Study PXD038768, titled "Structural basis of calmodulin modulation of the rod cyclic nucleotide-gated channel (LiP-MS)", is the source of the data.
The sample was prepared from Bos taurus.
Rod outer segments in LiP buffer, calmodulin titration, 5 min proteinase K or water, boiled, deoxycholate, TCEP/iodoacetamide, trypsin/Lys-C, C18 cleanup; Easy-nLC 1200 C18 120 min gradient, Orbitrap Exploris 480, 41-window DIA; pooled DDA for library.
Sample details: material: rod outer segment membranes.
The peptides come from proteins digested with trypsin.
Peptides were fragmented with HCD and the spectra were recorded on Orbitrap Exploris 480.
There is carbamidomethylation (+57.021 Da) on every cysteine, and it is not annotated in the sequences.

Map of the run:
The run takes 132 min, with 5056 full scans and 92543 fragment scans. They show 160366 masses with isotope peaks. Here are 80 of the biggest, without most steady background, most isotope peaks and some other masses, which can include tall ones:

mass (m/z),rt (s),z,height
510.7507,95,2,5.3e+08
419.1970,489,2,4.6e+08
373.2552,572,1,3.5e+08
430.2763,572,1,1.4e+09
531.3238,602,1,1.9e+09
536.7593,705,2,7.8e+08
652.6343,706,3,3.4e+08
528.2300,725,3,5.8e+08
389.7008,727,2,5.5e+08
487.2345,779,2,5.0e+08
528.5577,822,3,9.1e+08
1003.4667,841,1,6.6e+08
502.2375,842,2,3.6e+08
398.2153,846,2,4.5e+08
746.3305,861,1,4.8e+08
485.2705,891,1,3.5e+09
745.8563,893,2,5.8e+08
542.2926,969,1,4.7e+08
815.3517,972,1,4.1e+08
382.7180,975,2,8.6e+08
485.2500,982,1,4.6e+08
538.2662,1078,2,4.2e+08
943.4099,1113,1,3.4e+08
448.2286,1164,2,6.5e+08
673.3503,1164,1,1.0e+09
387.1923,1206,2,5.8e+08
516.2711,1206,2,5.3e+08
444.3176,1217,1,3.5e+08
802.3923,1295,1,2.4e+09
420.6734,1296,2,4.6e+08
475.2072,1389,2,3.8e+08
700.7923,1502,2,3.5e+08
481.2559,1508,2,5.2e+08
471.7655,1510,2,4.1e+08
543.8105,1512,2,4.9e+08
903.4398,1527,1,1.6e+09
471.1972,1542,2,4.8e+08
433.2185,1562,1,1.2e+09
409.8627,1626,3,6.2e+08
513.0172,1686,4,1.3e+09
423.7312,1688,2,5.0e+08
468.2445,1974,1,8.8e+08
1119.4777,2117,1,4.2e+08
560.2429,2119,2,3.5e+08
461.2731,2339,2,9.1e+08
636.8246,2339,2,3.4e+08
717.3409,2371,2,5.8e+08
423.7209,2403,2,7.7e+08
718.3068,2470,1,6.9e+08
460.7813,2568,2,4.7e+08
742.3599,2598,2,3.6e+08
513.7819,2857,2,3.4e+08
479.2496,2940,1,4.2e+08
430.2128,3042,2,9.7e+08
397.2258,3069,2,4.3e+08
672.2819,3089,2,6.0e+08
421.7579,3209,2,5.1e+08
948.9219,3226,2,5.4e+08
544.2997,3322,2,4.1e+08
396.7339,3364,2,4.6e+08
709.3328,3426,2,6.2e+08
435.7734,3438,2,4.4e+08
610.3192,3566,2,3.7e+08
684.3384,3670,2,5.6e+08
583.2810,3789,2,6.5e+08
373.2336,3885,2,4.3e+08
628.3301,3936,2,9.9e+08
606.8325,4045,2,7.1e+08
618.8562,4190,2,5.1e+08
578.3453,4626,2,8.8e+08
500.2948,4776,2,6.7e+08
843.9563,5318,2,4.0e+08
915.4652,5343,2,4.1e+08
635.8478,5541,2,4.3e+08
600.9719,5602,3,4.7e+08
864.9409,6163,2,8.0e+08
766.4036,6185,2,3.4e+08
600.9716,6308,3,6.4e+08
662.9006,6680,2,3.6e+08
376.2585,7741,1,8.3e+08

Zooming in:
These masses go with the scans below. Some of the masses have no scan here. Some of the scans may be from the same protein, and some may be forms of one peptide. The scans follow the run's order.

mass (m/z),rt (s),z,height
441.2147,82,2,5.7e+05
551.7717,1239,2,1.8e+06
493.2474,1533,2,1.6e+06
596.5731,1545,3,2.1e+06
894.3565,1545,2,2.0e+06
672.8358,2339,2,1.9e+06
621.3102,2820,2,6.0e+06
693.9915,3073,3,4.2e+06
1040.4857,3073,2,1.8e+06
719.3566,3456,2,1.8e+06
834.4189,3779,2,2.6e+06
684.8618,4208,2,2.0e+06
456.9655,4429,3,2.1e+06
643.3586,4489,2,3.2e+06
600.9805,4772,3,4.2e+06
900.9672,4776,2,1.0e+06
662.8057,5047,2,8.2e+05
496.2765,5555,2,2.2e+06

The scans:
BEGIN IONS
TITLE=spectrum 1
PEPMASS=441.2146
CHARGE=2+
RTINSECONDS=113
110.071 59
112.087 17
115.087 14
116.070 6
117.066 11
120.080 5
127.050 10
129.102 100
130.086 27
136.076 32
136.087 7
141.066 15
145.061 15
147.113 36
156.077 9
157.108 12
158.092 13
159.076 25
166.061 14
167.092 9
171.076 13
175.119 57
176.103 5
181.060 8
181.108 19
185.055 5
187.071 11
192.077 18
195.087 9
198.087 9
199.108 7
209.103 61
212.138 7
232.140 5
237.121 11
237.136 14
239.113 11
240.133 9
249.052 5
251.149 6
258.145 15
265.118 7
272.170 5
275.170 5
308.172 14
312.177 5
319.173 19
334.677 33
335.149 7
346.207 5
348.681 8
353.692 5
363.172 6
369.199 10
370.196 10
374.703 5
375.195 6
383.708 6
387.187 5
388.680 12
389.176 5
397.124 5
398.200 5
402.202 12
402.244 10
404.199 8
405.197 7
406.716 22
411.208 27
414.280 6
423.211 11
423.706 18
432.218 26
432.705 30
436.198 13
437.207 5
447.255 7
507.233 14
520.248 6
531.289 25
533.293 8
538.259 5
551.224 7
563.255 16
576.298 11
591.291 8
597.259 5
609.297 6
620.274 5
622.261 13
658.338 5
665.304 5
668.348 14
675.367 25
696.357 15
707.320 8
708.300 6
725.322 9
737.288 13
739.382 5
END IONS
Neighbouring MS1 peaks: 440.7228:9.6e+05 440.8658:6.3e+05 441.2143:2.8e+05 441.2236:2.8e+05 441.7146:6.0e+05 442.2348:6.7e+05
First choice: RQYDGSR
Certainty: possible
Ion assignments: {"175.119": "y1", "319.173": "y3", "597.259": "y5", "725.322": "y6", "563.255": "b4", "620.274": "b5", "707.320": "b6", "157.108": "y1-H2O", "158.092": "y1-NH3", "708.300": "y6-NH3", "432.705": "parent-NH3(2+)", "112.087": "immonium R-NH3", "136.076": "immonium Y"}

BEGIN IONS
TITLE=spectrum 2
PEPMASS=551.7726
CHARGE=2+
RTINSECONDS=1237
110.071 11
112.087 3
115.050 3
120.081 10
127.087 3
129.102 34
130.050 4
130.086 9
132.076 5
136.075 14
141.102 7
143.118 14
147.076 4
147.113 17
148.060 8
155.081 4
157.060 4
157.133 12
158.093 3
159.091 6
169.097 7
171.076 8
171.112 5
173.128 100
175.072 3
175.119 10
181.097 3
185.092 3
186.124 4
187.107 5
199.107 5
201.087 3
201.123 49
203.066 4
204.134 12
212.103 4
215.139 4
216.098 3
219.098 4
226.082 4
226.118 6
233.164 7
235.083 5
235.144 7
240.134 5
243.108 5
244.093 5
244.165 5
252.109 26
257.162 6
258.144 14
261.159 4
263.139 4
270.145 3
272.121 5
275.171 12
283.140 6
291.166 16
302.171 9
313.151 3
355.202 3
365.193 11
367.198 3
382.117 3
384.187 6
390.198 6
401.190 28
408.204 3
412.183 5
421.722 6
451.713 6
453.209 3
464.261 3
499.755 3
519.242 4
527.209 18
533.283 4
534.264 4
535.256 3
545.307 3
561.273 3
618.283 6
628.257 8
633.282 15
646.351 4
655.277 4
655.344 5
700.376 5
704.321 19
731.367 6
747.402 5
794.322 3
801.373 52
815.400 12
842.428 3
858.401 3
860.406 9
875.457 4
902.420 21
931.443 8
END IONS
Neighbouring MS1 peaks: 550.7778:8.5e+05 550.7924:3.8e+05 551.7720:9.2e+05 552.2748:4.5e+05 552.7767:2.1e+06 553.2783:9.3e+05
First choice: SITPANEDQK
Certainty: confident
Ion assignments: {"147.113": "y1", "275.171": "y2", "390.198": "y3", "519.242": "y4", "633.282": "y5", "704.321": "y6", "801.373": "y7", "401.190": "y7(2+)", "902.420": "y8", "451.713": "y8(2+)", "201.123": "b2", "302.171": "b3", "129.102": "y1-H2O", "130.086": "y1-NH3", "257.162": "y2-H2O", "258.144": "y2-NH3", "173.128": "a2", "141.102": "int(PA-CO)", "169.097": "int(PA)", "171.112": "int(TP-CO)", "181.097": "int(TP-H2O)", "199.107": "int(TP)", "215.139": "int(IT)", "216.098": "int(NE-CO)", "226.082": "int(NE-H2O)", "244.093": "int(NE)", "270.145": "int(TPA)", "283.140": "int(PAN)", "384.187": "int(TPAN)", "412.183": "int(PANE)", "527.209": "int(PANED)"}

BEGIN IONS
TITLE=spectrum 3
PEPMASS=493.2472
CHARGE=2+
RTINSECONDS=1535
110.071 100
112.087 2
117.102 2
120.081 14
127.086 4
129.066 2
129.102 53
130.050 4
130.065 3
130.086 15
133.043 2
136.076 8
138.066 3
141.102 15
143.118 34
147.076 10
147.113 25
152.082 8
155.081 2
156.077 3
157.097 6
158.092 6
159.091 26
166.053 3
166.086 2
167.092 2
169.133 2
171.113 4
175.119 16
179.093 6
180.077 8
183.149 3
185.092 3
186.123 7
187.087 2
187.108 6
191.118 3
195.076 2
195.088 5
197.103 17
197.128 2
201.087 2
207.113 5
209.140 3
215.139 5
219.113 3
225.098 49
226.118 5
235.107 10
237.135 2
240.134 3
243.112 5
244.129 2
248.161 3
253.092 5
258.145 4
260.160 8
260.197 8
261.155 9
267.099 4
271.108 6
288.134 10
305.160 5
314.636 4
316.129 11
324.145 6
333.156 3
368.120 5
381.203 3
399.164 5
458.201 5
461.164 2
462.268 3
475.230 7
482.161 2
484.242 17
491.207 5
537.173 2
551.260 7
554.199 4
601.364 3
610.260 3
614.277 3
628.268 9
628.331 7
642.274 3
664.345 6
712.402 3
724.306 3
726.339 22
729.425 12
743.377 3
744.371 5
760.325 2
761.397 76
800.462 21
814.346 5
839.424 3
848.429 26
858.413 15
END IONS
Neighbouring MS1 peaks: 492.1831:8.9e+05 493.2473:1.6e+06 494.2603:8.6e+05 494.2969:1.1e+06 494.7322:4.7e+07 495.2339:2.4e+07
First choice: HSPLTSGMR
Certainty: confident
Ion assignments: {"175.119": "y1", "551.260": "y5", "664.345": "y6", "761.397": "y7", "381.203": "y7(2+)", "848.429": "y8", "225.098": "b2", "158.092": "y1-NH3", "744.371": "y7-NH3", "197.103": "a2", "484.242": "parent-H2O(2+)", "110.071": "immonium H", "112.087": "immonium R-NH3"}

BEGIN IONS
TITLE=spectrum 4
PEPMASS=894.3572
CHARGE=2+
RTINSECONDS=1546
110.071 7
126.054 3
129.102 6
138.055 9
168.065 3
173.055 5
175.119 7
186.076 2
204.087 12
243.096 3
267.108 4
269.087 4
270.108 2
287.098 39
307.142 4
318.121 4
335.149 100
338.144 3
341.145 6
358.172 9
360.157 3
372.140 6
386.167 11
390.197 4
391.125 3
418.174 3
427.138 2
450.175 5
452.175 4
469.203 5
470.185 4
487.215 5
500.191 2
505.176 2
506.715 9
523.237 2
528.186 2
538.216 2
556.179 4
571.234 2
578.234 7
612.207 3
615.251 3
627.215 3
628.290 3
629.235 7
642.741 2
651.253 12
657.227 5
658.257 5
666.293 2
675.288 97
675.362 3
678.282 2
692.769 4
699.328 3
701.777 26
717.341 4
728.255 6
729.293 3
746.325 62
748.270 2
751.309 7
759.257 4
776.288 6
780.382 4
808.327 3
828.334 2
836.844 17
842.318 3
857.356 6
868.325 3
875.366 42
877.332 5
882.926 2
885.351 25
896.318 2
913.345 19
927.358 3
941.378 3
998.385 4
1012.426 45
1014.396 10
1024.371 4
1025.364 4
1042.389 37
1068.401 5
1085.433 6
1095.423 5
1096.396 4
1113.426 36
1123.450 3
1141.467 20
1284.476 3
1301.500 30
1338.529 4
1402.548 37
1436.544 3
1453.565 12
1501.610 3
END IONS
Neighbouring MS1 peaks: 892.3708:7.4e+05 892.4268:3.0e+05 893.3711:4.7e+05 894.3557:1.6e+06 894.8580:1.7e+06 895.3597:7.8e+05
First choice: DGNVTCEHEAPGADCR
Certainty: confident
Ion assignments: {"175.119": "y1", "335.149": "y2", "450.175": "y3", "578.234": "y5", "675.288": "y6", "746.325": "y7", "875.366": "y8", "1012.426": "y9", "506.715": "y9(2+)", "1141.467": "y10", "571.234": "y10(2+)", "1301.500": "y11", "651.253": "y11(2+)", "1402.548": "y12", "701.777": "y12(2+)", "1501.610": "y13", "751.309": "y13(2+)", "808.327": "y14(2+)", "836.844": "y15(2+)", "173.055": "b2", "287.098": "b3", "386.167": "b4", "487.215": "b5", "776.288": "b7", "913.345": "b8", "1042.389": "b9", "1113.426": "b10", "1338.529": "b13", "1453.565": "b14", "318.121": "y2-NH3", "658.257": "y6-NH3", "729.293": "y7-NH3", "857.356": "y8-H2O", "1123.450": "y10-H2O", "1284.476": "y11-NH3", "642.741": "y11-NH3(2+)", "692.769": "y12-H2O(2+)", "828.334": "y15-NH3(2+)", "269.087": "b3-H2O", "469.203": "b5-H2O", "470.185": "b5-NH3", "629.235": "b6-H2O", "759.257": "b7-NH3", "896.318": "b8-NH3", "1024.371": "b9-H2O", "1025.364": "b9-NH3", "1095.423": "b10-H2O", "1096.396": "b10-NH3", "1436.544": "b14-NH3", "358.172": "a4", "1014.396": "a9", "1085.433": "a10", "885.351": "parent-H2O(2+)", "267.108": "int(EH)", "338.144": "int(HEA)", "341.145": "int(PGAD)", "391.125": "int(TCE)", "427.138": "int(CEH)", "528.186": "int(TCEH)", "556.179": "int(CEHE)", "110.071": "immonium H"}

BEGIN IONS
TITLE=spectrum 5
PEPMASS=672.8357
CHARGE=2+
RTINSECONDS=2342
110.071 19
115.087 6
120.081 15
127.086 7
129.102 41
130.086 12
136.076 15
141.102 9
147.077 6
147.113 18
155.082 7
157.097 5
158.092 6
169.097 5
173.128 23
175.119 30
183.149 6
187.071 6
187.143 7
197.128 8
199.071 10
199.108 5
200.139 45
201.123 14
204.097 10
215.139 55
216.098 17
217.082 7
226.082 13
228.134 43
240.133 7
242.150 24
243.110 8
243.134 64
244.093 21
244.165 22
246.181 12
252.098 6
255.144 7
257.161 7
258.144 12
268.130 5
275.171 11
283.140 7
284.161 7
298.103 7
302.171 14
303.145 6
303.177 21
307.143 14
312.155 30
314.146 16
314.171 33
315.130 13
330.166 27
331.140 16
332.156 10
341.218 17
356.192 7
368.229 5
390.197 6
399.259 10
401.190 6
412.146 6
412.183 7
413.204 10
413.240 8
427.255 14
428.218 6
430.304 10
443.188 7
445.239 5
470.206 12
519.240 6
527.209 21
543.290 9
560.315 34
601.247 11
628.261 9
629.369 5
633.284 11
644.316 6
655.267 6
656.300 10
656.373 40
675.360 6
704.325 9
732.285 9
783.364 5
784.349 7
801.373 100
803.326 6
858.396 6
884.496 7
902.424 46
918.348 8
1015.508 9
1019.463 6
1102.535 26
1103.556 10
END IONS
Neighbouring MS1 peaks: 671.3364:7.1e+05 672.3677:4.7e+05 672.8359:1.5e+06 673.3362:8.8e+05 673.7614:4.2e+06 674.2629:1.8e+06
Against scan 2, the neutral mass is about 242.13 Da heavier. The peaks in common include scan 2's y2, y3, y4, y5, y6, y7, y7(2+) and y8.
First choice: LESITPANEDQK
Certainty: confident
Ion assignments: {"147.113": "y1", "275.171": "y2", "390.197": "y3", "519.240": "y4", "633.284": "y5", "704.325": "y6", "801.373": "y7", "401.190": "y7(2+)", "902.424": "y8", "1015.508": "y9", "1102.535": "y10", "243.134": "b2", "330.166": "b3", "129.102": "y1-H2O", "130.086": "y1-NH3", "257.161": "y2-H2O", "258.144": "y2-NH3", "783.364": "y7-H2O", "784.349": "y7-NH3", "312.155": "b3-H2O", "215.139": "a2", "302.171": "a3", "283.140": "int(PAN)", "315.130": "int(ANE)", "412.183": "int(PANE)", "527.209": "int(PANED)", "655.267": "int(PANEDQ)"}

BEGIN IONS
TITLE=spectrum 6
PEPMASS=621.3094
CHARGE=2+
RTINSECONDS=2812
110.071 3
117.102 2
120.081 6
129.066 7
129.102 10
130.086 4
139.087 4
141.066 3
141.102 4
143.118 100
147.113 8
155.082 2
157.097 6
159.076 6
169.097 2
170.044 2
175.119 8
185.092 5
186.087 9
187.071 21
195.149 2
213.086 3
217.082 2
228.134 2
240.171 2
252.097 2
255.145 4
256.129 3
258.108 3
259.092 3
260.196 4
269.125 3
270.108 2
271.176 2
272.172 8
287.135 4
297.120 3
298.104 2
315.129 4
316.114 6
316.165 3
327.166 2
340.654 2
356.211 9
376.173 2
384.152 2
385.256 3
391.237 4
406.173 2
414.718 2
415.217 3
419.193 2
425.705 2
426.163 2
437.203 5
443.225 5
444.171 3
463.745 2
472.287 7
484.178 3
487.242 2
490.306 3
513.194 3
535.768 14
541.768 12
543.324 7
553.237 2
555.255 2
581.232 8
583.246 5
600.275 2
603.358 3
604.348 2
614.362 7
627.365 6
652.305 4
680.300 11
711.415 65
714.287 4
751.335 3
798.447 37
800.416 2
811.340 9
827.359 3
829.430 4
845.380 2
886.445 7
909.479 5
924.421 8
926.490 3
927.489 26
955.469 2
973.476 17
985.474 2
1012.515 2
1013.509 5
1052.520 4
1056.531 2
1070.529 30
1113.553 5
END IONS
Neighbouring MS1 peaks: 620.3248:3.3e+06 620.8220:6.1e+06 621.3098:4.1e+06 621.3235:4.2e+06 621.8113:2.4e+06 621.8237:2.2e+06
First choice: GAGEESPAASLPR
Certainty: confident
Ion assignments: {"175.119": "y1", "272.172": "y2", "385.256": "y3", "472.287": "y4", "543.324": "y5", "614.362": "y6", "711.415": "y7", "356.211": "y7(2+)", "798.447": "y8", "927.489": "y9", "1056.531": "y10", "1113.553": "y11", "129.066": "b2", "186.087": "b3", "315.129": "b4", "444.171": "b5", "255.145": "y2-NH3", "909.479": "y9-H2O", "297.120": "b4-H2O", "426.163": "b5-H2O", "513.194": "b6-H2O", "287.135": "a4", "256.129": "int(SPA)", "258.108": "int(AGE)", "298.104": "int(GEE-H2O)", "316.114": "int(GEE)", "327.166": "int(SPAA)"}

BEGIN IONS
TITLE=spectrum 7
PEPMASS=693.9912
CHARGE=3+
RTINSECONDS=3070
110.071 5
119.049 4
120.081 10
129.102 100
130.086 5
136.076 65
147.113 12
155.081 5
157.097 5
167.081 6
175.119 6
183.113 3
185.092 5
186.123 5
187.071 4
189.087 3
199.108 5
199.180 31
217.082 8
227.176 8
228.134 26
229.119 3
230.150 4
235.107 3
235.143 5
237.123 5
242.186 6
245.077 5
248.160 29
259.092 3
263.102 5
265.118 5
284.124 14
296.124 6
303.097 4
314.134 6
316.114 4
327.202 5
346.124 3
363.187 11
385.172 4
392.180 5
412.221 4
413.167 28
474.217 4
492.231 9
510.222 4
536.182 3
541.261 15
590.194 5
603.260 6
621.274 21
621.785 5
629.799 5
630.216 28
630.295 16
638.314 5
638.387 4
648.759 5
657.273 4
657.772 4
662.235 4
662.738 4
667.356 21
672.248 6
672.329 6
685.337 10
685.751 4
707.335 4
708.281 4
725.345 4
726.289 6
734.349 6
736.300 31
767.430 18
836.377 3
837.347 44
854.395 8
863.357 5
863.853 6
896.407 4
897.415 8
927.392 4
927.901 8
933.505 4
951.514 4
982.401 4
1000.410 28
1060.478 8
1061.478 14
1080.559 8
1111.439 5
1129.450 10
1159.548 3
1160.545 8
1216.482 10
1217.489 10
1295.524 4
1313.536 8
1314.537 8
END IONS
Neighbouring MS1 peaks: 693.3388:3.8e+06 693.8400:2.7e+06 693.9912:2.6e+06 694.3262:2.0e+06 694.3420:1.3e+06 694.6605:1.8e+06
First choice: LLKPGEEPSEYTDEEDTK
Certainty: confident
Ion assignments: {"147.113": "y1", "248.160": "y2", "363.187": "y3", "492.231": "y4", "621.274": "y5", "736.300": "y6", "837.347": "y7", "1000.410": "y8", "1129.450": "y9", "1216.482": "y10", "1313.536": "y11", "657.273": "y11(2+)", "863.357": "y15(2+)", "927.392": "y16(2+)", "227.176": "b2", "638.387": "b6", "767.430": "b7", "951.514": "b9", "1080.559": "b10", "129.102": "y1-H2O", "130.086": "y1-NH3", "230.150": "y2-H2O", "474.217": "y4-H2O", "603.260": "y5-H2O", "982.401": "y8-H2O", "1111.439": "y9-H2O", "1295.524": "y11-H2O", "648.759": "y11-NH3(2+)", "933.505": "b9-H2O", "199.180": "a2", "155.081": "int(PG)", "157.097": "int(PS-CO)", "167.081": "int(PS-H2O)", "185.092": "int(PS)", "187.071": "int(GE)", "189.087": "int(SE-CO)", "217.082": "int(SE)", "237.123": "int(YT-CO)", "242.186": "int(LK)", "245.077": "int(DE)", "259.092": "int(EE)", "265.118": "int(YT)", "284.124": "int(PGE)", "296.124": "int(EPS-H2O)", "314.134": "int(EPS)", "316.114": "int(GEE)", "346.124": "int(TDE)", "412.221": "int(KPGE)", "413.167": "int(PGEE)", "510.222": "int(PGEEP)", "136.076": "immonium Y", "657.772": "y11(2+)+i", "863.853": "y15(2+)+i", "927.901": "y16(2+)+i", "1217.489": "y10+i", "1314.537": "y11+i"}

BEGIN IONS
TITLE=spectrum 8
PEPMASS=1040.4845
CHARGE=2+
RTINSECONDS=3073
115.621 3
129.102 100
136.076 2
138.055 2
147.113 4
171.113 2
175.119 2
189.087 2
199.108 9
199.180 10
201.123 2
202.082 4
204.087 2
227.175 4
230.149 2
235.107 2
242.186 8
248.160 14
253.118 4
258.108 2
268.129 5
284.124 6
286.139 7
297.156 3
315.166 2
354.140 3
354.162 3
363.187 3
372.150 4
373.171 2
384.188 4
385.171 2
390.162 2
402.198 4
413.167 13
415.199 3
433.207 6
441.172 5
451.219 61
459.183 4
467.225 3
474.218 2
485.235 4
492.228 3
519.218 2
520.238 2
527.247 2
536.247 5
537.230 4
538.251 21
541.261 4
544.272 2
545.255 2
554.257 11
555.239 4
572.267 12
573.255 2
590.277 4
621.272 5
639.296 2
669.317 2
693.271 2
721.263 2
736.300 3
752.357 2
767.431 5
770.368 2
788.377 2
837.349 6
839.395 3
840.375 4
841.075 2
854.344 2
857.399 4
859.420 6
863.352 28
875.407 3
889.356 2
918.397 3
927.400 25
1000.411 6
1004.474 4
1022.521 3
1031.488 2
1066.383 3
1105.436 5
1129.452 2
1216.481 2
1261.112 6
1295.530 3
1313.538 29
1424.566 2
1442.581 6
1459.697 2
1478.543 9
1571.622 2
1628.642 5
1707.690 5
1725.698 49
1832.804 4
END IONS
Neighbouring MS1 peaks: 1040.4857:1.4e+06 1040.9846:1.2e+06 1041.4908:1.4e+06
Same neutral mass as scan 7, at another charge and at about the same time. Recurring here: scan 7's y6, y7, y8, y9, y10, y11, y15(2+) and y16(2+).
First choice: LLKPGEEPSEYTDEEDTK
Certainty: confident
Ion assignments: {"147.113": "y1", "248.160": "y2", "363.187": "y3", "492.228": "y4", "621.272": "y5", "736.300": "y6", "837.349": "y7", "1000.411": "y8", "1129.452": "y9", "1216.481": "y10", "1313.538": "y11", "1442.581": "y12", "1571.622": "y13", "1628.642": "y14", "1725.698": "y15", "863.352": "y15(2+)", "927.400": "y16(2+)", "227.175": "b2", "767.431": "b7", "1459.697": "b13", "1832.804": "b16", "129.102": "y1-H2O", "230.149": "y2-H2O", "474.218": "y4-H2O", "1295.530": "y11-H2O", "1424.566": "y12-H2O", "1707.690": "y15-H2O", "854.344": "y15-H2O(2+)", "918.397": "y16-H2O(2+)", "199.180": "a2", "284.124": "int(PGE)", "413.167": "int(PGEE)", "693.271": "int(PSEYTD)", "136.076": "immonium Y"}

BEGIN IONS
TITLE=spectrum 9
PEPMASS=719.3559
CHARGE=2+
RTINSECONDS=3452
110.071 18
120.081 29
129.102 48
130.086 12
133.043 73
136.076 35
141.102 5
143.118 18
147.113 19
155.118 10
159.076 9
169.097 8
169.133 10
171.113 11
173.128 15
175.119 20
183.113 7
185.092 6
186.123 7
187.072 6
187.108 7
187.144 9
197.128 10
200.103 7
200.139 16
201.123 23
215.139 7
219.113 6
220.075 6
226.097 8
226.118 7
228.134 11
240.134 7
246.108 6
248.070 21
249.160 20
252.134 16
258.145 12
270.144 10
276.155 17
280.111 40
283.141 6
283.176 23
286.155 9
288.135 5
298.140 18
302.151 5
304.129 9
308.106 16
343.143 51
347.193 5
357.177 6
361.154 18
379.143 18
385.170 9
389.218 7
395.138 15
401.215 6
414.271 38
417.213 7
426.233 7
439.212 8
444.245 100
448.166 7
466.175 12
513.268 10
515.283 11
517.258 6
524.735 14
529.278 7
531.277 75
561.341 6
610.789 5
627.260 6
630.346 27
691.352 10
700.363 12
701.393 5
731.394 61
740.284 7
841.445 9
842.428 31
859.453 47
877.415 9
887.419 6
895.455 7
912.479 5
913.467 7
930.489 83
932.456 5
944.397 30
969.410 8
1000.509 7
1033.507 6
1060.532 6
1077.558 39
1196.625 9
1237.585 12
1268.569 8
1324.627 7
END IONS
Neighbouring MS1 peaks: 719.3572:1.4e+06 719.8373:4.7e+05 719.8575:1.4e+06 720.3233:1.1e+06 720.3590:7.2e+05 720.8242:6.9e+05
First choice: LSCFAQTVSPAEK
Certainty: confident
Ion assignments: {"147.113": "y1", "276.155": "y2", "347.193": "y3", "444.245": "y4", "531.277": "y5", "630.346": "y6", "731.394": "y7", "859.453": "y8", "930.489": "y9", "1077.558": "y10", "1237.585": "y11", "1324.627": "y12", "201.123": "b2", "361.154": "b3", "129.102": "y1-H2O", "130.086": "y1-NH3", "258.145": "y2-H2O", "426.233": "y4-H2O", "513.268": "y5-H2O", "841.445": "y8-H2O", "842.428": "y8-NH3", "912.479": "y9-H2O", "913.467": "y9-NH3", "1060.532": "y10-NH3", "610.789": "y11-NH3(2+)", "183.113": "b2-H2O", "343.143": "b3-H2O", "173.128": "a2", "141.102": "int(PA-CO)", "169.097": "int(PA)", "185.092": "int(SP)", "187.108": "int(VS)", "200.103": "int(AQ)", "219.113": "int(FA)", "220.075": "int(SC-CO)", "248.070": "int(SC)", "280.111": "int(CF-CO)", "298.140": "int(PAE)", "308.106": "int(CF)", "379.143": "int(CFA)", "385.170": "int(SPAE)", "395.138": "int(SCF)", "466.175": "int(SCFA)", "120.081": "immonium F", "133.043": "immonium C(cam)"}

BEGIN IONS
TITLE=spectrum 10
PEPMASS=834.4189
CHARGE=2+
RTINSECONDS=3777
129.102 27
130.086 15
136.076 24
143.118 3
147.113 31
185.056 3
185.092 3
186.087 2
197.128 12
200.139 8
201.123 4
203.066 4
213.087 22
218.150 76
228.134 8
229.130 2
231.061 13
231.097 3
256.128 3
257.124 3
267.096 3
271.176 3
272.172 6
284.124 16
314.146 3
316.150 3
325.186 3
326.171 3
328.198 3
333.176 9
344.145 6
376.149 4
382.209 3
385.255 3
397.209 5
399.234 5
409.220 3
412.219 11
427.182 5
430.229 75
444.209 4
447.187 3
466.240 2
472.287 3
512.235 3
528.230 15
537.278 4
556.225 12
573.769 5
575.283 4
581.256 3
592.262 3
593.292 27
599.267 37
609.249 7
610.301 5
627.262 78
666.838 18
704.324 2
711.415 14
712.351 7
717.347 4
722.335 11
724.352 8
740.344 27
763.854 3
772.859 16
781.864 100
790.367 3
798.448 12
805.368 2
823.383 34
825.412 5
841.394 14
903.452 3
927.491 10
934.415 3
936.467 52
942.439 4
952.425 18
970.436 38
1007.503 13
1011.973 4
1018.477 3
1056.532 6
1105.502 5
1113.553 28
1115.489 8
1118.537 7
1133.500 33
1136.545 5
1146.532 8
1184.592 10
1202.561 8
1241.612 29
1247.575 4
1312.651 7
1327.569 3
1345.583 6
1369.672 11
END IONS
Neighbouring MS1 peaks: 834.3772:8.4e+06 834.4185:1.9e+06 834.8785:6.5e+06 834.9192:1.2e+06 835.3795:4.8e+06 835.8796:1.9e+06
Relative to scan 6, the neutral mass is about 426.22 Da heavier. Recurring here: scan 6's y2, y3, y4, y7, y8, y9, y10 and y11.
First choice: GLGAGAGAGEESPAASLPR
Certainty: probable
Ion assignments: {"272.172": "y2", "385.255": "y3", "472.287": "y4", "711.415": "y7", "798.448": "y8", "927.491": "y9", "1056.532": "y10", "1113.553": "y11", "1184.592": "y12", "1241.612": "y13", "1312.651": "y14", "1369.672": "y15", "228.134": "b3", "712.351": "y16-NH3(2+)", "409.220": "b6-H2O", "466.240": "b7-H2O", "537.278": "b8-H2O", "143.118": "a2", "200.139": "a3", "825.412": "parent-H2O(2+)"}

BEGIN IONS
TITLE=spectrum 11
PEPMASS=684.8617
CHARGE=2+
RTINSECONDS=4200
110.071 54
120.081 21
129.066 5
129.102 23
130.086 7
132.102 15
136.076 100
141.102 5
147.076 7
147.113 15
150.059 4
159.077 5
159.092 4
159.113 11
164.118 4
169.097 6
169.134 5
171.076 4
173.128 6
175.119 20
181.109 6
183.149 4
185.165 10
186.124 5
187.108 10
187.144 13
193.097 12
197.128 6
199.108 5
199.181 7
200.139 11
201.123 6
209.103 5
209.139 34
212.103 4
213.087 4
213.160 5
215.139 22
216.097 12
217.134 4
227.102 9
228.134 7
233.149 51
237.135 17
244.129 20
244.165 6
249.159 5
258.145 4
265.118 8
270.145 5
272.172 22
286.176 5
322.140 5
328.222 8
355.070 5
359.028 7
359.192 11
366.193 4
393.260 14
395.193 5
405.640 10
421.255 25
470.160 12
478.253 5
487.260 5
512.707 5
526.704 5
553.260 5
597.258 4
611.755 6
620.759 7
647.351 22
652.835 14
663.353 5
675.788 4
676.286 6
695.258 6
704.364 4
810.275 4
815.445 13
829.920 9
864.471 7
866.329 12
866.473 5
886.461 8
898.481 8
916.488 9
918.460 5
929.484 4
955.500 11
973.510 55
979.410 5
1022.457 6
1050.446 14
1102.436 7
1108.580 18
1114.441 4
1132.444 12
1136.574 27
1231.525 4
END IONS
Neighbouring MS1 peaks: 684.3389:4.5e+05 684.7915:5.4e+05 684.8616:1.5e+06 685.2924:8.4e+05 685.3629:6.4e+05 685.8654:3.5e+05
First choice: LVAHPEPATGYTL
Certainty: confident
Ion assignments: {"132.102": "y1", "233.149": "y2", "213.160": "b2", "421.255": "b4", "647.351": "b6", "815.445": "b8", "916.488": "b9", "973.510": "b10", "487.260": "b10(2+)", "1136.574": "b11", "215.139": "y2-H2O", "704.364": "y7-H2O", "898.481": "b9-H2O", "955.500": "b10-H2O", "478.253": "b10-H2O(2+)", "185.165": "a2", "393.260": "a4", "1108.580": "a11", "270.145": "int(PAT)", "322.140": "int(TGY)", "395.193": "int(PEPA)", "553.260": "int(PEPATG)", "110.071": "immonium H", "136.076": "immonium Y"}

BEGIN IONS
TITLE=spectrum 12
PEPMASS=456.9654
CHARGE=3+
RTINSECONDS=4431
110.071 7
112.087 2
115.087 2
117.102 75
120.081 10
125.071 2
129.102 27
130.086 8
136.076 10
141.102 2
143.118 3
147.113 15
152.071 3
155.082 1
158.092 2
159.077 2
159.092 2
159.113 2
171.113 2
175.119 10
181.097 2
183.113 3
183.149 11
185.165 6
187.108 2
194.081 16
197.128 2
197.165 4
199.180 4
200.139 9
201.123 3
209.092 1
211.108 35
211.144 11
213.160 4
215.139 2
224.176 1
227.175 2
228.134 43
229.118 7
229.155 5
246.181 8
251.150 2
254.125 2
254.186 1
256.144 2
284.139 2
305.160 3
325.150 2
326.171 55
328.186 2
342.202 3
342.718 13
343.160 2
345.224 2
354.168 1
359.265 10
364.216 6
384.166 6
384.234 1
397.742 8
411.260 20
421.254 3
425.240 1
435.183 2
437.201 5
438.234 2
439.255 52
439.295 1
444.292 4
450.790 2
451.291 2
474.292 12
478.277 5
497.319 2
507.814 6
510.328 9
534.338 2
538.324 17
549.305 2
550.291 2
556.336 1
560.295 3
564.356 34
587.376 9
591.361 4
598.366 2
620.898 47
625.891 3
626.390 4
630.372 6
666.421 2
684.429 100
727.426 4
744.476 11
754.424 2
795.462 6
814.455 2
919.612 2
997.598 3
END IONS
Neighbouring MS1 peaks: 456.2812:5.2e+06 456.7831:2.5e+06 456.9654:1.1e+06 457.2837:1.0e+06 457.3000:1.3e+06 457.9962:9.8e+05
First choice: KLINRPIIVFR
Certainty: confident
Ion assignments: {"175.119": "y1", "421.254": "y3", "534.338": "y4", "744.476": "y6", "450.790": "y7(2+)", "507.814": "y8(2+)", "564.356": "y9(2+)", "620.898": "y10(2+)", "158.092": "y1-NH3", "305.160": "y2-NH3", "997.598": "y8-NH3", "224.176": "b2-H2O", "451.291": "parent-NH3(3+)", "112.087": "immonium R-NH3", "120.081": "immonium F"}

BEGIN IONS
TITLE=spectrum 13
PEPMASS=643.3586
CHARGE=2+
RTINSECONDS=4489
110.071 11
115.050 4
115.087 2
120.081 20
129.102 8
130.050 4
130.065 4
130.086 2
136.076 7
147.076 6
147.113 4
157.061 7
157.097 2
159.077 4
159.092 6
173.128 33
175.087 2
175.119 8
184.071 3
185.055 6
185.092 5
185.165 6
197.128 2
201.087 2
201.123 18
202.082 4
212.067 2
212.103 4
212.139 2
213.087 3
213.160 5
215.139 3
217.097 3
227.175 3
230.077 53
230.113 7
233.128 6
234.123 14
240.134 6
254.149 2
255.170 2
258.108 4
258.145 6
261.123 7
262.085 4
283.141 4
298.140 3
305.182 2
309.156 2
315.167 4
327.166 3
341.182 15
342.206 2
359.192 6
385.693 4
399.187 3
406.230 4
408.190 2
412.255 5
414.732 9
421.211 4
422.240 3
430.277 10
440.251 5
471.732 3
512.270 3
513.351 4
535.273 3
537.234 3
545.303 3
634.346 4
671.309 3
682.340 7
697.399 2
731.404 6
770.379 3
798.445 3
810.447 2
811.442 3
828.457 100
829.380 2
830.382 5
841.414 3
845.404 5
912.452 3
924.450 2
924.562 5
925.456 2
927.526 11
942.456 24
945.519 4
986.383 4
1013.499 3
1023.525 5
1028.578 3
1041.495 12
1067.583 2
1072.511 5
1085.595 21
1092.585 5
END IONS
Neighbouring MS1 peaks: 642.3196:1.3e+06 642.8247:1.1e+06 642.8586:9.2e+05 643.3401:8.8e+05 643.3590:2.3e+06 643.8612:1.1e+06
First choice: SIGTVPSVDLAAR
Certainty: confident
Ion assignments: {"175.119": "y1", "430.277": "y4", "545.303": "y5", "731.404": "y7", "828.457": "y8", "414.732": "y8(2+)", "927.526": "y9", "1028.578": "y10", "1085.595": "y11", "201.123": "b2", "258.145": "b3", "359.192": "b4", "810.447": "y8-H2O", "1067.583": "y11-H2O", "240.134": "b3-H2O", "341.182": "b4-H2O", "440.251": "b5-H2O", "173.128": "a2", "399.187": "int(PSVD)", "512.270": "int(PSVDL)"}

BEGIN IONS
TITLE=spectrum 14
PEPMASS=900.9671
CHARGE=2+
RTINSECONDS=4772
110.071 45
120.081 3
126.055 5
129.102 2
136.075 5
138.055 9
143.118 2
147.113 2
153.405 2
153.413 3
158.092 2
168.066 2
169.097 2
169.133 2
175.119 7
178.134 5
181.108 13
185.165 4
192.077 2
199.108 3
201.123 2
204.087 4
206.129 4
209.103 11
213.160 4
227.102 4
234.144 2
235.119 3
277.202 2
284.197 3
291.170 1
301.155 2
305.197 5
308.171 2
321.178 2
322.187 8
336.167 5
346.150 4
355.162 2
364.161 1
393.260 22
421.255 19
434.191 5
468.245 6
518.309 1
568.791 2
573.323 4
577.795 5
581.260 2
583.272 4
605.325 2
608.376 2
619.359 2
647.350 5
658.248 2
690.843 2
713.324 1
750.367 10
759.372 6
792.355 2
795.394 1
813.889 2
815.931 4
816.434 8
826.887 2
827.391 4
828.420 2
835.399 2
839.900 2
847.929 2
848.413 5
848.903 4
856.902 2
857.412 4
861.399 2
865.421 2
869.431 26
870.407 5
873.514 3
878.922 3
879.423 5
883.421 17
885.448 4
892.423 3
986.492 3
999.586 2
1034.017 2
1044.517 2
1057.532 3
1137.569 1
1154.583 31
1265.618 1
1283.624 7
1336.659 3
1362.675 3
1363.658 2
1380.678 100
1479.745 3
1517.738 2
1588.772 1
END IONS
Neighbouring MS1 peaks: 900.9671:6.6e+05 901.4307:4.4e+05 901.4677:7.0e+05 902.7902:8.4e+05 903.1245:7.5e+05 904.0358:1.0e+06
Against scan 11, the neutral mass is about 432.21 Da heavier. The peaks in common include that scan's b2, b4 and b6.
First choice: LVAHPEPATGYTLEFR
Certainty: confident
Ion assignments: {"175.119": "y1", "322.187": "y2", "828.420": "y6", "885.448": "y7", "986.492": "y8", "1057.532": "y9", "1154.583": "y10", "577.795": "y10(2+)", "1283.624": "y11", "1380.678": "y12", "690.843": "y12(2+)", "1517.738": "y13", "759.372": "y13(2+)", "1588.772": "y14", "213.160": "b2", "284.197": "b3", "421.255": "b4", "518.309": "b5", "647.350": "b6", "568.791": "b11(2+)", "1479.745": "b14", "158.092": "y1-NH3", "1265.618": "y11-H2O", "1362.675": "y12-H2O", "1363.658": "y12-NH3", "750.367": "y13-H2O(2+)", "185.165": "a2", "393.260": "a4", "619.359": "a6", "169.097": "int(PA)", "181.108": "int(AH-CO)", "199.108": "int(PE-CO)", "209.103": "int(AH)", "227.102": "int(PE)", "235.119": "int(HP)", "308.171": "int(VAH)", "346.150": "int(HPE-H2O)", "364.161": "int(HPE)", "110.071": "immonium H", "120.081": "immonium F", "136.075": "immonium Y"}

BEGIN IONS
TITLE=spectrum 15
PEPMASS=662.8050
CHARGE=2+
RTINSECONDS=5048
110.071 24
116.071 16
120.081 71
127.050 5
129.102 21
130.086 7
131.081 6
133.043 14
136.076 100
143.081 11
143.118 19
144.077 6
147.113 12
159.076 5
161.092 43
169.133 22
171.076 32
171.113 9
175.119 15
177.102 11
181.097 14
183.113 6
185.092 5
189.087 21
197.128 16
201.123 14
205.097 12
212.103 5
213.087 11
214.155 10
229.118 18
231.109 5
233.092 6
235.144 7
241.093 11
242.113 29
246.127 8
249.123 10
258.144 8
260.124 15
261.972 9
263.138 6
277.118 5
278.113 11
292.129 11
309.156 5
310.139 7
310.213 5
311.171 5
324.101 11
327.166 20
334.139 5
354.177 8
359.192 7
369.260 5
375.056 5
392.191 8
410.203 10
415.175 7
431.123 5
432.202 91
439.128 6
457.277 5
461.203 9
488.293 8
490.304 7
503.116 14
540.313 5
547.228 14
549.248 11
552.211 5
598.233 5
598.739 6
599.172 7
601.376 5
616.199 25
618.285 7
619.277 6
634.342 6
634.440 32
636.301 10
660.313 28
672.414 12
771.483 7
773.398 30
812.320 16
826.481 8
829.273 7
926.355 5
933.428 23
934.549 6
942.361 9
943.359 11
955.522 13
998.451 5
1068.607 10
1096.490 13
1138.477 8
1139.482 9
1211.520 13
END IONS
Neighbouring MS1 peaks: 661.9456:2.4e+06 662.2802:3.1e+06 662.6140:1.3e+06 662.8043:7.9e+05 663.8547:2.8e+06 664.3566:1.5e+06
First choice: IDYCILDPCR
Certainty: confident
Ion assignments: {"175.119": "y1", "432.202": "y3", "547.228": "y4", "660.313": "y5", "773.398": "y6", "933.428": "y7", "1096.490": "y8", "1211.520": "y9", "229.118": "b2", "552.211": "b4", "415.175": "y3-NH3", "201.123": "a2", "439.128": "int(DYC)", "133.043": "immonium C(cam)", "136.076": "immonium Y"}

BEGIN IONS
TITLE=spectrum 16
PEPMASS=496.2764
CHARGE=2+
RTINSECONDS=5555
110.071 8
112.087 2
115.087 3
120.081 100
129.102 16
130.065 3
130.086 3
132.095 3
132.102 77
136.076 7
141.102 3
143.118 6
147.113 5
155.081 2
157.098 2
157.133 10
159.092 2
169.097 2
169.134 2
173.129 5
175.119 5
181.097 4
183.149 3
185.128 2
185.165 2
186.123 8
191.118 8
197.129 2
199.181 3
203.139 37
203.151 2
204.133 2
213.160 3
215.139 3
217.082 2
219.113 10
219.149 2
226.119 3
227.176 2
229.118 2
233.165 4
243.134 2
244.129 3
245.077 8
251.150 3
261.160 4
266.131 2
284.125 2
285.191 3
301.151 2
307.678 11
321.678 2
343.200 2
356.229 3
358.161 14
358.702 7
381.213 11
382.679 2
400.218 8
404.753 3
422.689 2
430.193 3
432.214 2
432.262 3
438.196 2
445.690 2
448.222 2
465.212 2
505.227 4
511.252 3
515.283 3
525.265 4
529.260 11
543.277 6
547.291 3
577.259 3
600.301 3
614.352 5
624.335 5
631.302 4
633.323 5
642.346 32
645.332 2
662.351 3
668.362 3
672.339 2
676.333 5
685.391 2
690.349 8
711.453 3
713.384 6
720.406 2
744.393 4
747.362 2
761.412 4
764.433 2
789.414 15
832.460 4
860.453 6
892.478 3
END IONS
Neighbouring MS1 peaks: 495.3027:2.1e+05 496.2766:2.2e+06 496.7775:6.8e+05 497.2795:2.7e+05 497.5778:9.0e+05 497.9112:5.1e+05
First choice: VGKDELFAL
Certainty: confident
Ion assignments: {"132.102": "y1", "203.139": "y2", "892.478": "y8", "157.098": "b2", "285.191": "b3", "400.218": "b4", "529.260": "b5", "642.346": "b6", "321.678": "b6(2+)", "789.414": "b7", "860.453": "b8", "185.128": "y2-H2O", "511.252": "b5-H2O", "624.335": "b6-H2O", "129.102": "a2", "614.352": "a6", "832.460": "a8", "186.123": "int(GK)", "191.118": "int(FA-CO)", "215.139": "int(EL-CO)", "217.082": "int(DE-CO)", "219.113": "int(FA)", "233.165": "int(LF-CO)", "243.134": "int(EL)", "244.129": "int(KD)", "245.077": "int(DE)", "261.160": "int(LF)", "301.151": "int(GKD)", "358.161": "int(DEL)", "430.193": "int(GKDE)", "505.227": "int(DELF)", "120.081": "immonium F"}

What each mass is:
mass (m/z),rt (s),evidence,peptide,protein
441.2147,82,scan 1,RQYDGSR (uncertain),"PGRMC2, if the peptide is right"
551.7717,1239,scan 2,SITPANEDQK,HSPD1
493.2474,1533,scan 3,HSPLTSGMR,ABHD17B
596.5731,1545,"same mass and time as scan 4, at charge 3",DGNVTCEHEAPGADCR,FSCN1
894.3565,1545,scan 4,DGNVTCEHEAPGADCR,FSCN1
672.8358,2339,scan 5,LESITPANEDQK,HSPD1
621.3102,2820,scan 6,GAGEESPAASLPR,PGRMC2
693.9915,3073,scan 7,LLKPGEEPSEYTDEEDTK,PGRMC2
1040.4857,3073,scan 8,LLKPGEEPSEYTDEEDTK,PGRMC2
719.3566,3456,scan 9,LSCFAQTVSPAEK,FSCN1
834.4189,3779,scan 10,GLGAGAGAGEESPAASLPR,PGRMC2
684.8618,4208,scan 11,LVAHPEPATGYTL,FSCN1
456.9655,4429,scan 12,KLINRPIIVFR,FSCN1
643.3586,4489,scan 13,SIGTVPSVDLAAR,ABHD17B
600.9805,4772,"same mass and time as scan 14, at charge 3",LVAHPEPATGYTLEFR,FSCN1
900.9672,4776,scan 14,LVAHPEPATGYTLEFR,FSCN1
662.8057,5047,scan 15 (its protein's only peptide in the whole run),IDYCILDPCR,DNER (rests on one peptide)
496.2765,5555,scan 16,VGKDELFAL,FSCN1

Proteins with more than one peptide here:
- Scans 2 and 5: 2 peptides of 60 kDa heat shock protein, mitochondrial (HSPD1, P31081). These scans cover residues 451-462 of its 573 residues.
- Scans 3 and 13: 2 peptides of Alpha/beta hydrolase domain-containing protein 17B (ABHD17B, A0AAA9T2L1). These scans cover residues 170-182 and 191-199 of its 294 residues.
- Scans 4, 9, 11, 12, 14 and 16: 6 peptides of Fascin (FSCN1, Q3MHK9). These scans cover residues 75-90, 119-131, 202-217, 248-256 and 379-389 of its 493 residues.
- Scans 6, 7, 8 and 10: 3 peptides of Membrane-associated progesterone receptor component 1 (PGRMC2, F6QJJ8). These scans cover residues 103-121 and 224-241 of its 247 residues. Scan 1 may belong here too.